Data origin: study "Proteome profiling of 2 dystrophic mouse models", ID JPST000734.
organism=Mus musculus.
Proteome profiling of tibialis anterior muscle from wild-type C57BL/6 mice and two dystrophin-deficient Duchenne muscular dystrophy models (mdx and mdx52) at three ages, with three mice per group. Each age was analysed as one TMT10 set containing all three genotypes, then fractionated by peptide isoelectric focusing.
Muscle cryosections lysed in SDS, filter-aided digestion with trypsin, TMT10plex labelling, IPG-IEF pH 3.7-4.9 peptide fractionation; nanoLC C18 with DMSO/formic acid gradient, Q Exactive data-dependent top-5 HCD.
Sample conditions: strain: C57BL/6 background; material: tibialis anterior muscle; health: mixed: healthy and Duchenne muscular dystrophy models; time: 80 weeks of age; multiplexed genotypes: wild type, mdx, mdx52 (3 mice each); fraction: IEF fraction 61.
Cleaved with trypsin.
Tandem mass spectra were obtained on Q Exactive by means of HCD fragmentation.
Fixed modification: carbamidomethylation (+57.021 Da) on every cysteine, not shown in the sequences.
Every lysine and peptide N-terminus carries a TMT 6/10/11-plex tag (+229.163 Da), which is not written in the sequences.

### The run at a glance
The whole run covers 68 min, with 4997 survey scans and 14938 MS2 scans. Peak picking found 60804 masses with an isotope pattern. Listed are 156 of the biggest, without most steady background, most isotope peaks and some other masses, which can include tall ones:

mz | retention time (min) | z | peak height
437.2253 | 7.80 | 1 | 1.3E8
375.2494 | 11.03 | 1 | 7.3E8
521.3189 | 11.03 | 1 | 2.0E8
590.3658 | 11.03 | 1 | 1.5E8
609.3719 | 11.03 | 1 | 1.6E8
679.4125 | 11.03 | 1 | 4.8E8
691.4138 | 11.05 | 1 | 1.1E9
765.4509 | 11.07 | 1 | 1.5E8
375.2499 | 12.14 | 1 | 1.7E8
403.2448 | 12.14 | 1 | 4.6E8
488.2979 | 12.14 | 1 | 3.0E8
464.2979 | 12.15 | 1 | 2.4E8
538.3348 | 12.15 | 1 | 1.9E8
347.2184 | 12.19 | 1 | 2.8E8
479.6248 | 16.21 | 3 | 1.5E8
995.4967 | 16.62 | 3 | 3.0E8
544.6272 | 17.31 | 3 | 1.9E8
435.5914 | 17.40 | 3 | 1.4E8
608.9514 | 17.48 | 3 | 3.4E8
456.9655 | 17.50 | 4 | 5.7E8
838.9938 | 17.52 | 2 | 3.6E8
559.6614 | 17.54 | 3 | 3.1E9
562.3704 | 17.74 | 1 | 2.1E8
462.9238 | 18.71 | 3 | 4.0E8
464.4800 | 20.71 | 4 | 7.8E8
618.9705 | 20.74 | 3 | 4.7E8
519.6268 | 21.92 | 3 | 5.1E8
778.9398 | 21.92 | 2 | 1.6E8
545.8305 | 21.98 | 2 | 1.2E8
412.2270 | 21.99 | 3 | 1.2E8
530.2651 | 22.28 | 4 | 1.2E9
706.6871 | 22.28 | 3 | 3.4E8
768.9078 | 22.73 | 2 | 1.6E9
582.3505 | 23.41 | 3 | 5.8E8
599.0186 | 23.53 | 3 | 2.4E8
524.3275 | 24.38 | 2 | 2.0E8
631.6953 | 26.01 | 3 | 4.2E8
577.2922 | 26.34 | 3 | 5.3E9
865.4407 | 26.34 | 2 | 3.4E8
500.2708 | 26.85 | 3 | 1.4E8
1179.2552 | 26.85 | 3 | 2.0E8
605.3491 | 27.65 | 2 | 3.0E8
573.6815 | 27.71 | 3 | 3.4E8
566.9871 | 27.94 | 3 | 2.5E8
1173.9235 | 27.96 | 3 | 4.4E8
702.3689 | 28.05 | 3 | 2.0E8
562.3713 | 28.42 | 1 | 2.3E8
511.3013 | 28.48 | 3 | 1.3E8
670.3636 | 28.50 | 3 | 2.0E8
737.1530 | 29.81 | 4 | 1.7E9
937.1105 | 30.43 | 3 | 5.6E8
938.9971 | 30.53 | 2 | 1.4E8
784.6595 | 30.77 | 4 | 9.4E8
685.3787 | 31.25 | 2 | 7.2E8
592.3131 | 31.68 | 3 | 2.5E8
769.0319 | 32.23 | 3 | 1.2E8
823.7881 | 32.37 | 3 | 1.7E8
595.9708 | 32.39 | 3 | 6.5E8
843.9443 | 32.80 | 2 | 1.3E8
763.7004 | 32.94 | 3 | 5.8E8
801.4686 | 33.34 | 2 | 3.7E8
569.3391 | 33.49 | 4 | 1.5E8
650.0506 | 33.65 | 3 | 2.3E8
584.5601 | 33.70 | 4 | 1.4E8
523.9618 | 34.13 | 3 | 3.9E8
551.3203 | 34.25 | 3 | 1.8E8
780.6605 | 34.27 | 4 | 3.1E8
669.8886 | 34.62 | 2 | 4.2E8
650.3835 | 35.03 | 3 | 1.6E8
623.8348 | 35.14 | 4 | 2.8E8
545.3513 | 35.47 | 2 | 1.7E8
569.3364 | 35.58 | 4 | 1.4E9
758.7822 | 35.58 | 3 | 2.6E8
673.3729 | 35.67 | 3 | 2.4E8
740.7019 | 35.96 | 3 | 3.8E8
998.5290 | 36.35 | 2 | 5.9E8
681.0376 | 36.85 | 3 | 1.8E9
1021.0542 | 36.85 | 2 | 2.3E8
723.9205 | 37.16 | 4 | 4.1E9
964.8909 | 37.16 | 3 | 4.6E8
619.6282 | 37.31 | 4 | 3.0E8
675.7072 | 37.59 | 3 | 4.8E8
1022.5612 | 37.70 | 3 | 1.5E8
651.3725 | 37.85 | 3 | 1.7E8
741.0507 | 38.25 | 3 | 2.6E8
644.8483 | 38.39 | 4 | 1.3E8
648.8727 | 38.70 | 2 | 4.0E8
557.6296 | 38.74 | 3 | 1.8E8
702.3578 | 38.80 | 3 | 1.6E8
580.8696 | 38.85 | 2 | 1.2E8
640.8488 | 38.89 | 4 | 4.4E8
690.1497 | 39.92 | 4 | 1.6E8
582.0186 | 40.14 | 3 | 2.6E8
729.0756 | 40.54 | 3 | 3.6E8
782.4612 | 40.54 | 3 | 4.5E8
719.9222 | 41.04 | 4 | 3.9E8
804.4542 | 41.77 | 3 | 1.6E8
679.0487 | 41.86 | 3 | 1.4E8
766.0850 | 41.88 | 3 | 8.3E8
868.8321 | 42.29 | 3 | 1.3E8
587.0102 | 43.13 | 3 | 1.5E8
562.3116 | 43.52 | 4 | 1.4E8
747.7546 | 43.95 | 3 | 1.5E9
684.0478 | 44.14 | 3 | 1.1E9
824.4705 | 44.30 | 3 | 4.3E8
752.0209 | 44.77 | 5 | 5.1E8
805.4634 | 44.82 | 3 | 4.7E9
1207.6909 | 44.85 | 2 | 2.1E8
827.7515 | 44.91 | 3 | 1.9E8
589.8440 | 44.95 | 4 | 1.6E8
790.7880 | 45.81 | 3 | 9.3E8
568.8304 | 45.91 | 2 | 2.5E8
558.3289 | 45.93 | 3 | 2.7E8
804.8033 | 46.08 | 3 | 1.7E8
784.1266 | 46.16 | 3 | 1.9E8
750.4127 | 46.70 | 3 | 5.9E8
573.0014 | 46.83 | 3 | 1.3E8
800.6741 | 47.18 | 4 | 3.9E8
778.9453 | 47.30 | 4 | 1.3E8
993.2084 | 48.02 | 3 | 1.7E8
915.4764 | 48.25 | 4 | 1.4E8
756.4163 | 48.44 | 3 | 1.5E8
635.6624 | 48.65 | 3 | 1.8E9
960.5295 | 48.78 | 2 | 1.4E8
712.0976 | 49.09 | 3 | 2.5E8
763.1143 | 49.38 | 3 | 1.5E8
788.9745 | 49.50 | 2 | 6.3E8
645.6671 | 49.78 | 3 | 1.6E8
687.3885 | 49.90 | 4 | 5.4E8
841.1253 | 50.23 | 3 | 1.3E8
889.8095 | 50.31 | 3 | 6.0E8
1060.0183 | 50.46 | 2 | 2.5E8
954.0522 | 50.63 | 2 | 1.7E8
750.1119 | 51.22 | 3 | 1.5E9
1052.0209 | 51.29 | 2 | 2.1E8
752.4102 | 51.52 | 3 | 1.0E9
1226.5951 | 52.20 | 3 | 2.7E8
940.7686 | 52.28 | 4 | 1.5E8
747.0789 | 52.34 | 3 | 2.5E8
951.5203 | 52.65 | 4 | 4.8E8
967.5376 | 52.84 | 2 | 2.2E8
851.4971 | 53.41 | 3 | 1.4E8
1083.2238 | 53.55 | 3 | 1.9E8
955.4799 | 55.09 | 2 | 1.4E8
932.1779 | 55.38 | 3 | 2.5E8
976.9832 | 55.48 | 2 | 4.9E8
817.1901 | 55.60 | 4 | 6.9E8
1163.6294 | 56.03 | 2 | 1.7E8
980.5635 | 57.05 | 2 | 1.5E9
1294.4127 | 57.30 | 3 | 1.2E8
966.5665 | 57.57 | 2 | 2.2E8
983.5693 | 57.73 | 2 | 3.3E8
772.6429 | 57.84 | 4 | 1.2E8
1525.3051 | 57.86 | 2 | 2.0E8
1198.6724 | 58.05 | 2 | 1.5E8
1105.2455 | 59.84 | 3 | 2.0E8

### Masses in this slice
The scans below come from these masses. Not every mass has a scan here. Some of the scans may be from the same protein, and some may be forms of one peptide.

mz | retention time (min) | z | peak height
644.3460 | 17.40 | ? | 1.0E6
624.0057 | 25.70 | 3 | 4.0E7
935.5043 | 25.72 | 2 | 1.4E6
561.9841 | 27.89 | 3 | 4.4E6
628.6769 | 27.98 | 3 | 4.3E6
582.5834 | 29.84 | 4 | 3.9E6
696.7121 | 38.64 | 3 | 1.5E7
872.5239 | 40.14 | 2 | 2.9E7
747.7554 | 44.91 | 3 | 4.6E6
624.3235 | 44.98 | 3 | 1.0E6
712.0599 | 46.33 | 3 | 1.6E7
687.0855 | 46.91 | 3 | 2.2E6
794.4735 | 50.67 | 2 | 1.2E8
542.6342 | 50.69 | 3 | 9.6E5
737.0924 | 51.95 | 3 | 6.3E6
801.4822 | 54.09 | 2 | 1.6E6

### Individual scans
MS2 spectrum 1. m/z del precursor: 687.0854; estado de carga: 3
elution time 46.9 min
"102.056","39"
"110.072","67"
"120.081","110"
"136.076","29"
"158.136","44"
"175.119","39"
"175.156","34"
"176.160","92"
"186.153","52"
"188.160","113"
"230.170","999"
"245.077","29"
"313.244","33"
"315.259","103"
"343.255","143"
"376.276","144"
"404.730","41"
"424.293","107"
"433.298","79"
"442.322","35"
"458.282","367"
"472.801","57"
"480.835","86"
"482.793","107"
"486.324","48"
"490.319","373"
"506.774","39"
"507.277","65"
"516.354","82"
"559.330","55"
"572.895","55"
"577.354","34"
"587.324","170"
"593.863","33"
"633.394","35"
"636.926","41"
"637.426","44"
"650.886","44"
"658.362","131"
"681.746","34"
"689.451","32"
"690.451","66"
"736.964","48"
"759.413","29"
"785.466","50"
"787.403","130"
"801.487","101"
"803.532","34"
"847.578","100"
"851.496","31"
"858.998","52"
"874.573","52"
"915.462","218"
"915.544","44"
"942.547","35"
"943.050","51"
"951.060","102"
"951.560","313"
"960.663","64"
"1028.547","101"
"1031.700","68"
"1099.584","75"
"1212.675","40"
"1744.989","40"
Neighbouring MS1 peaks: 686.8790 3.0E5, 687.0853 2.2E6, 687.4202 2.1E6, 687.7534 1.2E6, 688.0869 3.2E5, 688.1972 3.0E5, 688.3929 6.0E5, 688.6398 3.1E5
Hits:
- LDEAEQLALKGGK, probability 50%
- LDEAEQIALKGGK, probability 50%
Mass alone cannot separate the I and L versions.
Fragment assignments for the leading candidate:
  102.056 immonium E
  230.170 whole tag
  245.077 internal DE
  315.259 a1+
  343.255 b1+
  376.276 y1+
  424.293 y4++
  433.298 y2+
  458.282 b2+
  480.835 y5++
  490.319 y3+
  516.354 y6++
  559.330 a3+
  572.895 y7++
  587.324 b3+
  636.926 y8++
  637.426 y8++ iso1
  658.362 b4+
  736.964 y10++
  759.413 a5+
  785.466 b10++
  787.403 b5+
  801.487 y11++
  847.578 y4+
  858.998 y12++
  915.462 b6+
  960.663 y5+
  1028.547 b7+
  1031.700 y6+
  1099.584 b8+
  1212.675 b9+

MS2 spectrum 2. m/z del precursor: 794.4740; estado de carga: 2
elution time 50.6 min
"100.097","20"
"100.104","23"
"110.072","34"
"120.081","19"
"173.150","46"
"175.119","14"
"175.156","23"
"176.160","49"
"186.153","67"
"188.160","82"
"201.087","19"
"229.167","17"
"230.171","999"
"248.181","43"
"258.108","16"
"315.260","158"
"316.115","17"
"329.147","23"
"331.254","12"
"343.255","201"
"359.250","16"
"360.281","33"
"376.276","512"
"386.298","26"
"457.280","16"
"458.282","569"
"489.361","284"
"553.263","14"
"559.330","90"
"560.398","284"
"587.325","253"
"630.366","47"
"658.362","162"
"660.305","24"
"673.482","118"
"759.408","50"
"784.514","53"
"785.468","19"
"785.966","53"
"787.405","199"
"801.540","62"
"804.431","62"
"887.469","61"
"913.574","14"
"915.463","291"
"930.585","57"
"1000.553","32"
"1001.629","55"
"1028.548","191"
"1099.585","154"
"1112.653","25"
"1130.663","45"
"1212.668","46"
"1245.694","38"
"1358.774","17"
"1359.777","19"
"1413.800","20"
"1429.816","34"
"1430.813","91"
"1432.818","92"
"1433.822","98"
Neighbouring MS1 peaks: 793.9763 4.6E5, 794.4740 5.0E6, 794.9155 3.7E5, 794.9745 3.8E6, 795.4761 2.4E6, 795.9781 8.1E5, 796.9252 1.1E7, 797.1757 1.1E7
Hits:
- LDEAEQLALK, probability 50%
- LDEAEQIALK, probability 50%
Mass alone cannot separate the I and L versions.
Fragment assignments for the leading candidate:
  201.087 internal EA
  230.171 whole tag
  258.108 internal EQ
  315.260 a1+
  316.115 internal DEA
  329.147 internal AEQ
  343.255 b1+
  359.250 y1-NH3+
  376.276 y1+
  457.280 y6-NH3++
  458.282 b2+
  489.361 y2+
  559.330 a3+
  560.398 y3+
  587.325 b3+
  630.366 a4+
  658.362 b4+
  673.482 y4+
  759.408 a5+
  784.514 y5-NH3+
  785.468 parent-H2O++
  785.966 parent-NH3++
  787.405 b5+
  801.540 y5+
  887.469 a6+
  915.463 b6+
  930.585 y6+
  1000.553 a7+
  1001.629 y7+
  1028.548 b7+
  1099.585 b8+
  1112.653 y8-H2O+
  1130.663 y8+
  1212.668 b9+
  1245.694 y9+

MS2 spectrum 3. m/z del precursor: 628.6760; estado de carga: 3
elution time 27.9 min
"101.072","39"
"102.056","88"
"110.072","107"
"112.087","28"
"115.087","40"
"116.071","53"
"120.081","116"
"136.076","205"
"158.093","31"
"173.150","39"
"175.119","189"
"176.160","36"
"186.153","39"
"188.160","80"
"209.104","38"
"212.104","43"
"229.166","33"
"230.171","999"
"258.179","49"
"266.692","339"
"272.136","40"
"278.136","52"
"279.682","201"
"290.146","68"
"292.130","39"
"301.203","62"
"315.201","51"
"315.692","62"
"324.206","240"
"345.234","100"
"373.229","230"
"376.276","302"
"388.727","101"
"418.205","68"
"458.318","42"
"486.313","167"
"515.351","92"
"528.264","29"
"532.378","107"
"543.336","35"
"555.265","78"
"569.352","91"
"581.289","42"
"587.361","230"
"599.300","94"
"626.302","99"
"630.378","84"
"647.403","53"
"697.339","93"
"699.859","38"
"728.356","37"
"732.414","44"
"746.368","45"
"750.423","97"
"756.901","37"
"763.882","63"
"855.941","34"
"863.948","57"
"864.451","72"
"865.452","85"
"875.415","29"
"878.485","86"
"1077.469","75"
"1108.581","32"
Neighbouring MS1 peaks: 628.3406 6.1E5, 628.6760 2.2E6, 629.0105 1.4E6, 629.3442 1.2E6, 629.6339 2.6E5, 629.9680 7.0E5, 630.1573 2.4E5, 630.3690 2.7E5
Hits:
- E[Methyl]LTYQTEEDRK, probability 90%
Fragment assignments:
  101.072 immonium Q
  102.056 immonium E
  112.087 immonium R-NH3
  136.076 immonium Y
  230.171 whole tag
  258.179 y2-NH3++
  266.692 y2++
  272.136 internal DR
  292.130 internal YQ
  315.201 y3-H2O++
  315.692 y3-NH3++
  324.206 y3++
  345.234 a1+
  373.229 b1+
  376.276 y1+
  388.727 y4++
  458.318 a2+
  486.313 b2+
  515.351 y2-NH3+
  532.378 y2+
  569.352 b3-H2O+
  587.361 b3+
  630.378 y3-NH3+
  647.403 y3+
  699.859 y9++
  732.414 b4-H2O+
  746.368 b10-NH3++
  750.423 b4+
  878.485 b5+
  1108.581 b7+

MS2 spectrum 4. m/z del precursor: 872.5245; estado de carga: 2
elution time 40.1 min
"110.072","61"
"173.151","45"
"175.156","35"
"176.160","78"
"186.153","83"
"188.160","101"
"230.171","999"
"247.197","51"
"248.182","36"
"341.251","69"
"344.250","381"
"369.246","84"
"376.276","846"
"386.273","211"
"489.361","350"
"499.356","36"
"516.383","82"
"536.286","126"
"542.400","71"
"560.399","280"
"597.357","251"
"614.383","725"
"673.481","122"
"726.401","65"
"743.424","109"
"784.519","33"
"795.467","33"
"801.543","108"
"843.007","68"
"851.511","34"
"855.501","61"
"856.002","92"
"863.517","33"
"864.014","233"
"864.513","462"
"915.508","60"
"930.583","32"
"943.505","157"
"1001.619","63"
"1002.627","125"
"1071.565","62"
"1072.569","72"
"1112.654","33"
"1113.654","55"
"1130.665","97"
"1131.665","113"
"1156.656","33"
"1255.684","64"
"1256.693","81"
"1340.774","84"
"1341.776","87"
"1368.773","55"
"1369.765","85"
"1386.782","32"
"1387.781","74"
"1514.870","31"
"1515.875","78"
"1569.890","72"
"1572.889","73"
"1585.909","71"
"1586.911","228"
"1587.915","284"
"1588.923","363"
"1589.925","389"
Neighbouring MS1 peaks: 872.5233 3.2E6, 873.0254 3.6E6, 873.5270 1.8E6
Hits:
- RLDEAEQLALK, probability 50%
- RLDEAEQIALK, probability 50%
Mass alone cannot separate the I and L versions.
Fragment assignments for the leading candidate:
  230.171 whole tag
  376.276 y1+
  386.273 b1+
  489.361 y2+
  499.356 b2+
  536.286 b7++
  560.399 y3+
  597.357 b3-NH3+
  614.383 b3+
  673.481 y4+
  726.401 b4-NH3+
  743.424 b4+
  784.519 y5-NH3+
  801.543 y5+
  863.517 parent-H2O++
  864.014 parent-NH3++
  864.513 parent-NH3++ iso1
  915.508 a6+
  930.583 y6+
  943.505 b6+
  1001.619 y7+
  1071.565 b7+
  1072.569 b7+ iso1
  1112.654 y8-H2O+
  1130.665 y8+
  1131.665 y8+ iso1
  1255.684 b9+
  1256.693 b9+ iso1
  1340.774 y10-H2O+
  1341.776 y10-H2O+ iso1
  1368.773 b10+

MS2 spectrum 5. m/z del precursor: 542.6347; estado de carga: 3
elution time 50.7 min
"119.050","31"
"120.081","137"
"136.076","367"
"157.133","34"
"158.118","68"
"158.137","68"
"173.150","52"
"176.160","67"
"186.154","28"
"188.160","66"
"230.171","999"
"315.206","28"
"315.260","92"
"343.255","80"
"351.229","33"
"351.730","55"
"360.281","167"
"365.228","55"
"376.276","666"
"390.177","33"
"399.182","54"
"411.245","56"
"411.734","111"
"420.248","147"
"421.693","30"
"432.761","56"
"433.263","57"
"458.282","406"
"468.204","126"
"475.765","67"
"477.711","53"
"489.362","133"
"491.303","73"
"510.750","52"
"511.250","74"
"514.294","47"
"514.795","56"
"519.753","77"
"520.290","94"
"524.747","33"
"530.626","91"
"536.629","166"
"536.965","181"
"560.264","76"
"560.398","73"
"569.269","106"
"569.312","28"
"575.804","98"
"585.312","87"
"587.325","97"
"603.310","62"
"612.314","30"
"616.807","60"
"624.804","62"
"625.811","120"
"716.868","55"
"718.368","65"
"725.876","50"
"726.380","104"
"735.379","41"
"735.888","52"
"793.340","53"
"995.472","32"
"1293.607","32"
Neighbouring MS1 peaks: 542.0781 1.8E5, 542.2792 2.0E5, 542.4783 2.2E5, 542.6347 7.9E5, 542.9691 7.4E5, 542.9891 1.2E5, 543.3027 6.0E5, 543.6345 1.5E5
Hits:
- LDEAEQLALK, carrying a calcium ion in place of two protons (+37.947 Da) at an undetermined site, probability 45%
- LDEAEQIALK + a calcium ion in place of two protons (+37.947 Da) (site open), probability 45%
Mass alone cannot separate the I and L versions.
Fragment assignments for the leading candidate:
  230.171 whole tag
  315.260 a1+
  343.255 b1+
  376.276 y1+
  458.282 b2+
  475.765 y6-H2O++
  489.362 y2+
  520.290 y7++
  536.629 parent-H2O+++
  536.965 parent-H2O+++ iso1
  560.398 y3+
  569.312 b3-H2O+
  575.804 y8-H2O++
  587.325 b3+

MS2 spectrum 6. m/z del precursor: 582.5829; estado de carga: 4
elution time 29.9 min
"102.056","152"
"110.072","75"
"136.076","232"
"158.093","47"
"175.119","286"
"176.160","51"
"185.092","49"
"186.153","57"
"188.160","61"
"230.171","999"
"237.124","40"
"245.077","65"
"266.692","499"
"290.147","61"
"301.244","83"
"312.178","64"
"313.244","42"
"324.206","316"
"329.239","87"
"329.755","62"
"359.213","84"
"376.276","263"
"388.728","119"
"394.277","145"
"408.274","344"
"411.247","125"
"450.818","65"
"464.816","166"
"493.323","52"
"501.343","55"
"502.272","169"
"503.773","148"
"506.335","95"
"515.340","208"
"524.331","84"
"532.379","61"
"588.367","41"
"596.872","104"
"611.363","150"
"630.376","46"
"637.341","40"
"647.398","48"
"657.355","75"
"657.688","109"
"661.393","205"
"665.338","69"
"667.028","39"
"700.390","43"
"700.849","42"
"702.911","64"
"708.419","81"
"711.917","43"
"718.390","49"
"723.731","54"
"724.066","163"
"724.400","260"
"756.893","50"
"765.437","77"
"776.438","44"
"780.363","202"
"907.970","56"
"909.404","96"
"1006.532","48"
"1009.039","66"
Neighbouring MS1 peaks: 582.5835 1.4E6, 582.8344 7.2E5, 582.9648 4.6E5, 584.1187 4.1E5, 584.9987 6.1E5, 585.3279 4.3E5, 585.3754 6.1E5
Relative to scan 3, this peptide measures about 443.30 Da heavier. Shared peaks include that scan's y1+, y2+, y2++, y3++ and y4++.
Hits:
- VKELTYQ[Deamidated]TEEDRK, probability 99%
Fragment assignments:
  102.056 immonium E
  136.076 immonium Y
  230.171 whole tag
  245.077 internal ED
  266.692 y2++
  301.244 a1+
  324.206 y3++
  329.239 b1+
  376.276 y1+
  388.728 y4++
  408.274 b3++
  464.816 b4++
  503.773 y6++
  506.335 b5-H2O++
  515.340 b5++
  532.379 y2+
  596.872 b6++
  630.376 y3-NH3+
  661.393 b7++
  667.028 y12+++
  702.911 b8-H2O++
  711.917 b8++
  756.893 y10++
  776.438 parent+++
  1006.532 y6+

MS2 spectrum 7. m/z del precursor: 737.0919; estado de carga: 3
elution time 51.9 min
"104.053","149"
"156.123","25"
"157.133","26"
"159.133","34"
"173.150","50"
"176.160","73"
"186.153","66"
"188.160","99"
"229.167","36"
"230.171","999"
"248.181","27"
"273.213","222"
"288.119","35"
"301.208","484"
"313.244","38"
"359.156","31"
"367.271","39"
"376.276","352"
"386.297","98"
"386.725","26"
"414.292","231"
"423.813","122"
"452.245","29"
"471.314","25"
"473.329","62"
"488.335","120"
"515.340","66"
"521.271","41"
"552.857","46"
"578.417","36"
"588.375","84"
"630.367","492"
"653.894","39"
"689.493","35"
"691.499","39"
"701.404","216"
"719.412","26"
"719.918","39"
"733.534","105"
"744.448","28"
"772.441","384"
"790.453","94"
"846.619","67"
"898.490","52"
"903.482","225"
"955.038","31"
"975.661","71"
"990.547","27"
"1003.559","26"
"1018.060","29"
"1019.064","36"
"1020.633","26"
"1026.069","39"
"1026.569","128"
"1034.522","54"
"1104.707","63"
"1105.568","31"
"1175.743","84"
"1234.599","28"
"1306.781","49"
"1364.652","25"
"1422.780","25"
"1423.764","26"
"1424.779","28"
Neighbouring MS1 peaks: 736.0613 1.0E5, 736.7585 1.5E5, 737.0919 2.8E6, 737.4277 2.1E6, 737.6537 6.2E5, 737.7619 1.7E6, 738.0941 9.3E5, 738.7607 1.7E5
Hits:
- AITDAAMMAEELKK, probability 99%
Fragment assignments:
  104.053 immonium M
  230.171 whole tag
  273.213 a1+
  288.119 internal TDA
  301.208 b1+
  359.156 internal TDAA
  367.271 y2++
  376.276 y1+
  386.297 a2+
  414.292 b2+
  423.813 y3++
  488.335 y4++
  515.340 b3+
  552.857 y5++
  588.375 y6++
  630.367 b4+
  653.894 y7++
  701.404 b5+
  719.412 y8++
  719.918 y8++ iso1
  733.534 y2+
  744.448 a6+
  772.441 b6+
  790.453 y10++
  846.619 y3+
  898.490 y12++
  903.482 b7+
  955.038 y13++
  975.661 y4+
  1034.522 b8+
  1104.707 y5+
  1105.568 b9+
  1175.743 y6+
  1234.599 b10+
  1306.781 y7+

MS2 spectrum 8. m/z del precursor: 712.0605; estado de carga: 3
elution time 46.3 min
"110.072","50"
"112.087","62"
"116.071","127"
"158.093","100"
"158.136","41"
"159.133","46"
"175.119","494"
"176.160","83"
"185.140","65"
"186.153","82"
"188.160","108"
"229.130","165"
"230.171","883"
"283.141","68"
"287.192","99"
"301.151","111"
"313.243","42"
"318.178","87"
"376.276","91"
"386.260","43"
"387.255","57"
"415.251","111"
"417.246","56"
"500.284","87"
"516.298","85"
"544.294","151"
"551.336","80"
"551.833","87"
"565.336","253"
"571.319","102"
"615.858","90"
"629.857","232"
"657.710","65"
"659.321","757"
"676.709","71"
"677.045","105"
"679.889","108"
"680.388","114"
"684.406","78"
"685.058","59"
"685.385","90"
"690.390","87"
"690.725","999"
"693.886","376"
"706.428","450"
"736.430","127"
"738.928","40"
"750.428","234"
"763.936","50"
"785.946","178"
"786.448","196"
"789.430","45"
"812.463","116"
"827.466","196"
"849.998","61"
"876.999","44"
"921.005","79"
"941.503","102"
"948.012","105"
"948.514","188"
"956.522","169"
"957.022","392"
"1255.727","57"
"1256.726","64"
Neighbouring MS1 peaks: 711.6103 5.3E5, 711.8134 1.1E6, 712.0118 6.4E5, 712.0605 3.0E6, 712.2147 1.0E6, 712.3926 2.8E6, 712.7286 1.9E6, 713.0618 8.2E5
Hits: no peptide assigned

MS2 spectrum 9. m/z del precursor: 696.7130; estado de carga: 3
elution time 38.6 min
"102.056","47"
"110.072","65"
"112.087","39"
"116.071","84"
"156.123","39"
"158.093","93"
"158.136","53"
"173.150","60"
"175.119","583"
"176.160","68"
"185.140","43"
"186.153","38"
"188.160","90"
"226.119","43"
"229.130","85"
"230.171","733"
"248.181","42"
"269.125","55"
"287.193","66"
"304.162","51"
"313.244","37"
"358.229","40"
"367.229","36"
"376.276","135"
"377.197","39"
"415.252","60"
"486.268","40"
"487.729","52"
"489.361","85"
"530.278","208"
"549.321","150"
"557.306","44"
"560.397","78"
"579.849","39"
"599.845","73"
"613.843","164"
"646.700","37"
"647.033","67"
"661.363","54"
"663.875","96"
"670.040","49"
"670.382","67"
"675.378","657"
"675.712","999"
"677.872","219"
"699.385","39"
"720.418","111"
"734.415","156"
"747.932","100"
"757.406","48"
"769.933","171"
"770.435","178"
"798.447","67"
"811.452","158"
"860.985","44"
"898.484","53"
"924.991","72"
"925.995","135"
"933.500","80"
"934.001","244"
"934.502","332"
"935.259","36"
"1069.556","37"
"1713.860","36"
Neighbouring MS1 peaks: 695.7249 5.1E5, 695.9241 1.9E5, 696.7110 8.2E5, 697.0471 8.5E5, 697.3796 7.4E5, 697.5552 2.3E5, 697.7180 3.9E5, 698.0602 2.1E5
Hits:
- GQDD[Dehydrated]LKEQLAM[Oxidation]VER, probability 85%
- something else, probability 15%
Fragment assignments:
  102.056 immonium E
  112.087 immonium R-NH3
  158.093 y1-NH3+
  175.119 y1+
  230.171 whole tag
  287.193 b1+
  304.162 y2+
  415.252 b2+
  486.268 y4-CH4SO+
  530.278 b3+
  549.321 b6++
  557.306 y5-CH4SO+
  613.843 b7++
  675.378 parent-CH4SO+++
  675.712 parent-CH4SO+++ iso1
  677.872 b8++
  734.415 b9++
  769.933 b10++
  770.435 b10++ iso1
  798.447 y7-CH4SO+

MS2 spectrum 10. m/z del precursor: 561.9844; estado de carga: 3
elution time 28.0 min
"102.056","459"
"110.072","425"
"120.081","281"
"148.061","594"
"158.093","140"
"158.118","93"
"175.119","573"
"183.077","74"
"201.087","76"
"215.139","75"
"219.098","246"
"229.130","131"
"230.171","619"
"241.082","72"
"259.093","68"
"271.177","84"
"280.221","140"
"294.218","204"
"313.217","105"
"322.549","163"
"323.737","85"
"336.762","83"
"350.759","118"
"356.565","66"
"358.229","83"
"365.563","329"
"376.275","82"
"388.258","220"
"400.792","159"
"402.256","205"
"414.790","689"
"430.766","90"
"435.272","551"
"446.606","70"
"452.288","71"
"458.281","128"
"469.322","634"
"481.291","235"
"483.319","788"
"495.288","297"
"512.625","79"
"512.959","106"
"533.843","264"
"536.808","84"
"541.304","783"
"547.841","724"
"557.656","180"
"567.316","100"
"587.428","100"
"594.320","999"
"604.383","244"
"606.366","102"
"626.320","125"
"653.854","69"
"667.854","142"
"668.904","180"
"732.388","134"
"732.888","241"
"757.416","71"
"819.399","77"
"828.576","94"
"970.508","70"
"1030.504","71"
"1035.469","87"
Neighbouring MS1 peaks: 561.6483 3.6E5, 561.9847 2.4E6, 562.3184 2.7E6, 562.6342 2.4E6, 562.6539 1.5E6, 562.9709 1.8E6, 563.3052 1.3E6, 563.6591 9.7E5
Hits:
- KIQHELEEAE, probability 50%
- KLQHELEEAE, probability 50%
Mass alone cannot separate the I and L versions.
Fragment assignments for the leading candidate:
  102.056 immonium E
  110.072 immonium H
  148.061 y1+
  201.087 y2-H2O+
  219.098 y2+
  230.171 whole tag
  294.218 b1++
  350.759 b2++
  414.790 b3++
  483.319 b4++
  547.841 b5++
  587.428 b1+
  604.383 b6++
  668.904 b7++
  828.576 b3+

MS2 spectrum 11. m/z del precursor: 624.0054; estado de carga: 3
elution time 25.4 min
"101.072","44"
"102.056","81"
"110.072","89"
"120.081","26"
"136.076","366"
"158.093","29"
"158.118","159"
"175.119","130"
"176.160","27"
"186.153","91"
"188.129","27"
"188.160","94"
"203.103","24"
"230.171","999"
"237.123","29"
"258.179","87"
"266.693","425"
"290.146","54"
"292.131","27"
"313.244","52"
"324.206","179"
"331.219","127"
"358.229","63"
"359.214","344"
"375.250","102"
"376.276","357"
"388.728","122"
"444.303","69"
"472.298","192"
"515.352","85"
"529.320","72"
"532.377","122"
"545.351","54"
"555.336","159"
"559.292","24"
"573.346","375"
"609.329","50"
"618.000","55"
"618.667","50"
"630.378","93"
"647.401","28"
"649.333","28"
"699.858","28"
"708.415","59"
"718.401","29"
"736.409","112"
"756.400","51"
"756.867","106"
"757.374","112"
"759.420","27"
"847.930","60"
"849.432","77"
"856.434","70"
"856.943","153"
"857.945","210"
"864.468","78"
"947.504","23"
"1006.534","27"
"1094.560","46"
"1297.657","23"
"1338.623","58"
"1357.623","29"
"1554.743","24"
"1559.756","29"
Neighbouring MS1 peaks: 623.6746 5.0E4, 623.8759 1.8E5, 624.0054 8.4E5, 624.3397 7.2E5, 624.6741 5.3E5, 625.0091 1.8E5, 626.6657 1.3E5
Relative to scan 3, this peptide measures about 14.01 Da lighter. Recurring here: that scan's y1+, y2+, y2++, y3+, y3++, y4++ and y9++. Shifted by that mass: scan 3's b1+ to 359.214, b2+ to 472.298, b3+ to 573.346, b4+ to 736.409, b5+ to 864.468.
Hits:
- ELTYQTEEDRK, probability 99%
Fragment assignments:
  101.072 immonium Q
  102.056 immonium E
  136.076 immonium Y
  230.171 whole tag
  258.179 y2-NH3++
  266.693 y2++
  292.131 internal YQ
  324.206 y3++
  331.219 a1+
  359.214 b1+
  376.276 y1+
  388.728 y4++
  444.303 a2+
  472.298 b2+
  515.352 y2-NH3+
  532.377 y2+
  545.351 a3+
  555.336 b3-H2O+
  559.292 y7-NH3++
  573.346 b3+
  618.000 parent-H2O+++
  630.378 y3-NH3+
  647.401 y3+
  649.333 y8++
  699.858 y9++
  708.415 a4+
  718.401 b4-H2O+
  736.409 b4+
  756.400 y10++
  759.420 y4-NH3+
  864.468 b5+
  947.504 b6-H2O+
  1006.534 y6+
  1094.560 b7+
  1297.657 y8+
  1338.623 b9+

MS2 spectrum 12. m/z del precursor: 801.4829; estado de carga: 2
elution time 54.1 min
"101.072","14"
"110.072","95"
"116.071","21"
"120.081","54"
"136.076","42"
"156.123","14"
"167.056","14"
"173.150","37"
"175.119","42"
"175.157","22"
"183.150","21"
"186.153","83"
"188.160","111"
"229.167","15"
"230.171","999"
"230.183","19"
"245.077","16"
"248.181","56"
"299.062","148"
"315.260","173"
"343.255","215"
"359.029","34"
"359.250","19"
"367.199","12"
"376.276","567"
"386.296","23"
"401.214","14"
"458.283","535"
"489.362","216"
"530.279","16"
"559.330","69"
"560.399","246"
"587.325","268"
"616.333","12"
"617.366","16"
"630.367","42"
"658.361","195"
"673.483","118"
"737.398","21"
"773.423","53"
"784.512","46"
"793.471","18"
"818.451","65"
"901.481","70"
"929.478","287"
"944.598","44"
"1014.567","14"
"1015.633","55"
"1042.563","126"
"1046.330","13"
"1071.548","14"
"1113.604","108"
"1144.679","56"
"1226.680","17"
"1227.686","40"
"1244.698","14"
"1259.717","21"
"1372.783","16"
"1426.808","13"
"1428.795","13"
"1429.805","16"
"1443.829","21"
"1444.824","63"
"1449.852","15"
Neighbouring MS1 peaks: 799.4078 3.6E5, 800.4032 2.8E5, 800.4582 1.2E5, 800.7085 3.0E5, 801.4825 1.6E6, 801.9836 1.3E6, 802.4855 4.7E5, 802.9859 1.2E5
Hits:
- LDEAE[Methyl]QLALK, probability 45%
- LDEAE[Methyl]QIALK, probability 45%
Mass alone cannot separate the I and L versions.
Fragment assignments for the leading candidate:
  101.072 immonium Q
  230.171 whole tag
  245.077 internal DE
  315.260 a1+
  343.255 b1+
  359.250 y1-NH3+
  376.276 y1+
  458.283 b2+
  489.362 y2+
  559.330 a3+
  560.399 y3+
  587.325 b3+
  630.367 a4+
  658.361 b4+
  673.483 y4+
  784.512 y5-NH3+
  901.481 a6+
  929.478 b6+
  944.598 y6+
  1014.567 a7+
  1015.633 y7+
  1042.563 b7+
  1113.604 b8+
  1144.679 y8+
  1226.680 b9+
  1259.717 y9+

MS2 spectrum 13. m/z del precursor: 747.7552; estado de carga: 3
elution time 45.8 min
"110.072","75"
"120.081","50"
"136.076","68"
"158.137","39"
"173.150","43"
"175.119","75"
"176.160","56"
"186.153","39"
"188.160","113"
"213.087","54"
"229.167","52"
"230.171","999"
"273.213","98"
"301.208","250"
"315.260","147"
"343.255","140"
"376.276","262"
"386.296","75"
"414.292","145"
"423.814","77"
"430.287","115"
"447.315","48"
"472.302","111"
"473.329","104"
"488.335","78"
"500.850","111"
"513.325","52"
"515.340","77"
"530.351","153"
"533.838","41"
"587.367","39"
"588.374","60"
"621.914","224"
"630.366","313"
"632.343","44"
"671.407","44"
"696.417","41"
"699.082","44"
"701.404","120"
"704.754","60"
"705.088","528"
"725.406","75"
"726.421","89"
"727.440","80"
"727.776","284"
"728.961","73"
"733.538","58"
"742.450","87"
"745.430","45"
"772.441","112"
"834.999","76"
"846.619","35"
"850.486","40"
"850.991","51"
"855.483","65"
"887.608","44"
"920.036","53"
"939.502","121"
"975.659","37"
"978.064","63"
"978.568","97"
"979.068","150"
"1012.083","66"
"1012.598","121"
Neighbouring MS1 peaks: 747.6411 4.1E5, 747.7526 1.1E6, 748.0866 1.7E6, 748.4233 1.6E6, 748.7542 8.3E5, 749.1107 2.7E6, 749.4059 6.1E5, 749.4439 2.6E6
Compared with scan 7, this peptide measures about 31.99 Da heavier. Shared peaks include that scan's b6+, y1+, y2+, y3+, y3++, y4+, y4++ and y6++.
Hits:
- AITDAAM[Oxidation]M[Oxidation]AEELKK, probability 99%
Fragment assignments:
  230.171 whole tag
  273.213 a1+
  301.208 b1+
  376.276 y1+
  386.296 a2+
  414.292 b2+
  423.814 y3++
  488.335 y4++
  515.340 b3+
  588.374 y6++
  630.366 b4+
  701.404 b5+
  726.421 parent-CH4SO+++
  733.538 y2+
  772.441 b6+
  846.619 y3+
  855.483 b7-CH4SO+
  975.659 y4+

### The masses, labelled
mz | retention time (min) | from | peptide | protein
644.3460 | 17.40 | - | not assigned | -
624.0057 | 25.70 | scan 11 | ELTYQTEEDRK | Myh4 (or a close relative)
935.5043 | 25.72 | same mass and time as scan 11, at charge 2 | ELTYQTEEDRK | Myh4 (or a close relative)
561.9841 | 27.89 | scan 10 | KIQHELEEAE (I or L uncertain) | Myh4 (or a close relative)
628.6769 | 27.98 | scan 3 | E[Methyl]LTYQTEEDRK | Myh4 (or a close relative)
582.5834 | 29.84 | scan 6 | VKELTYQ[Deamidated]TEEDRK | Myh4 (or a close relative)
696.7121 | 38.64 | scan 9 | GQDD[Dehydrated]LKEQLAM[Oxidation]VER | Myh4
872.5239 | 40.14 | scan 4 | RLDEAEQLALK (I or L uncertain) | Myh4 (or a close relative)
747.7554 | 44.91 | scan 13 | AITDAAM[Oxidation]M[Oxidation]AEELKK | Myh4 (or a close relative)
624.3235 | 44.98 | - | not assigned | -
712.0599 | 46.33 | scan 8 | not assigned | -
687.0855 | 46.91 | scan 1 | LDEAEQLALKGGK (I or L uncertain) | Myh4 (or a close relative)
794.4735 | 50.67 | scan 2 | LDEAEQLALK (I or L uncertain) | Myh4 (or a close relative)
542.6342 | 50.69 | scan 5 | LDEAEQLALK + a calcium ion in place of two protons (+37.947 Da) (site open) (I or L uncertain) | Myh4 (or a close relative)
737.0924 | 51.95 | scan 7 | AITDAAMMAEELKK | Myh4 (or a close relative)
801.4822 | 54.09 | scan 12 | LDEAE[Methyl]QLALK (I or L uncertain) | Myh4 (or a close relative)

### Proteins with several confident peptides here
- Scans 1, 2, 3, 4, 5, 6, 7, 9, 10, 11, 12 and 13: 8 peptides of Myosin-4 (Myh4, Q5SX39). These scans cover residues 1667-1680, 1762-1775, 1800-1813, 1851-1863 and 1902-1911 of its 1939 residues. 7 of the peptides could also come from a close relative.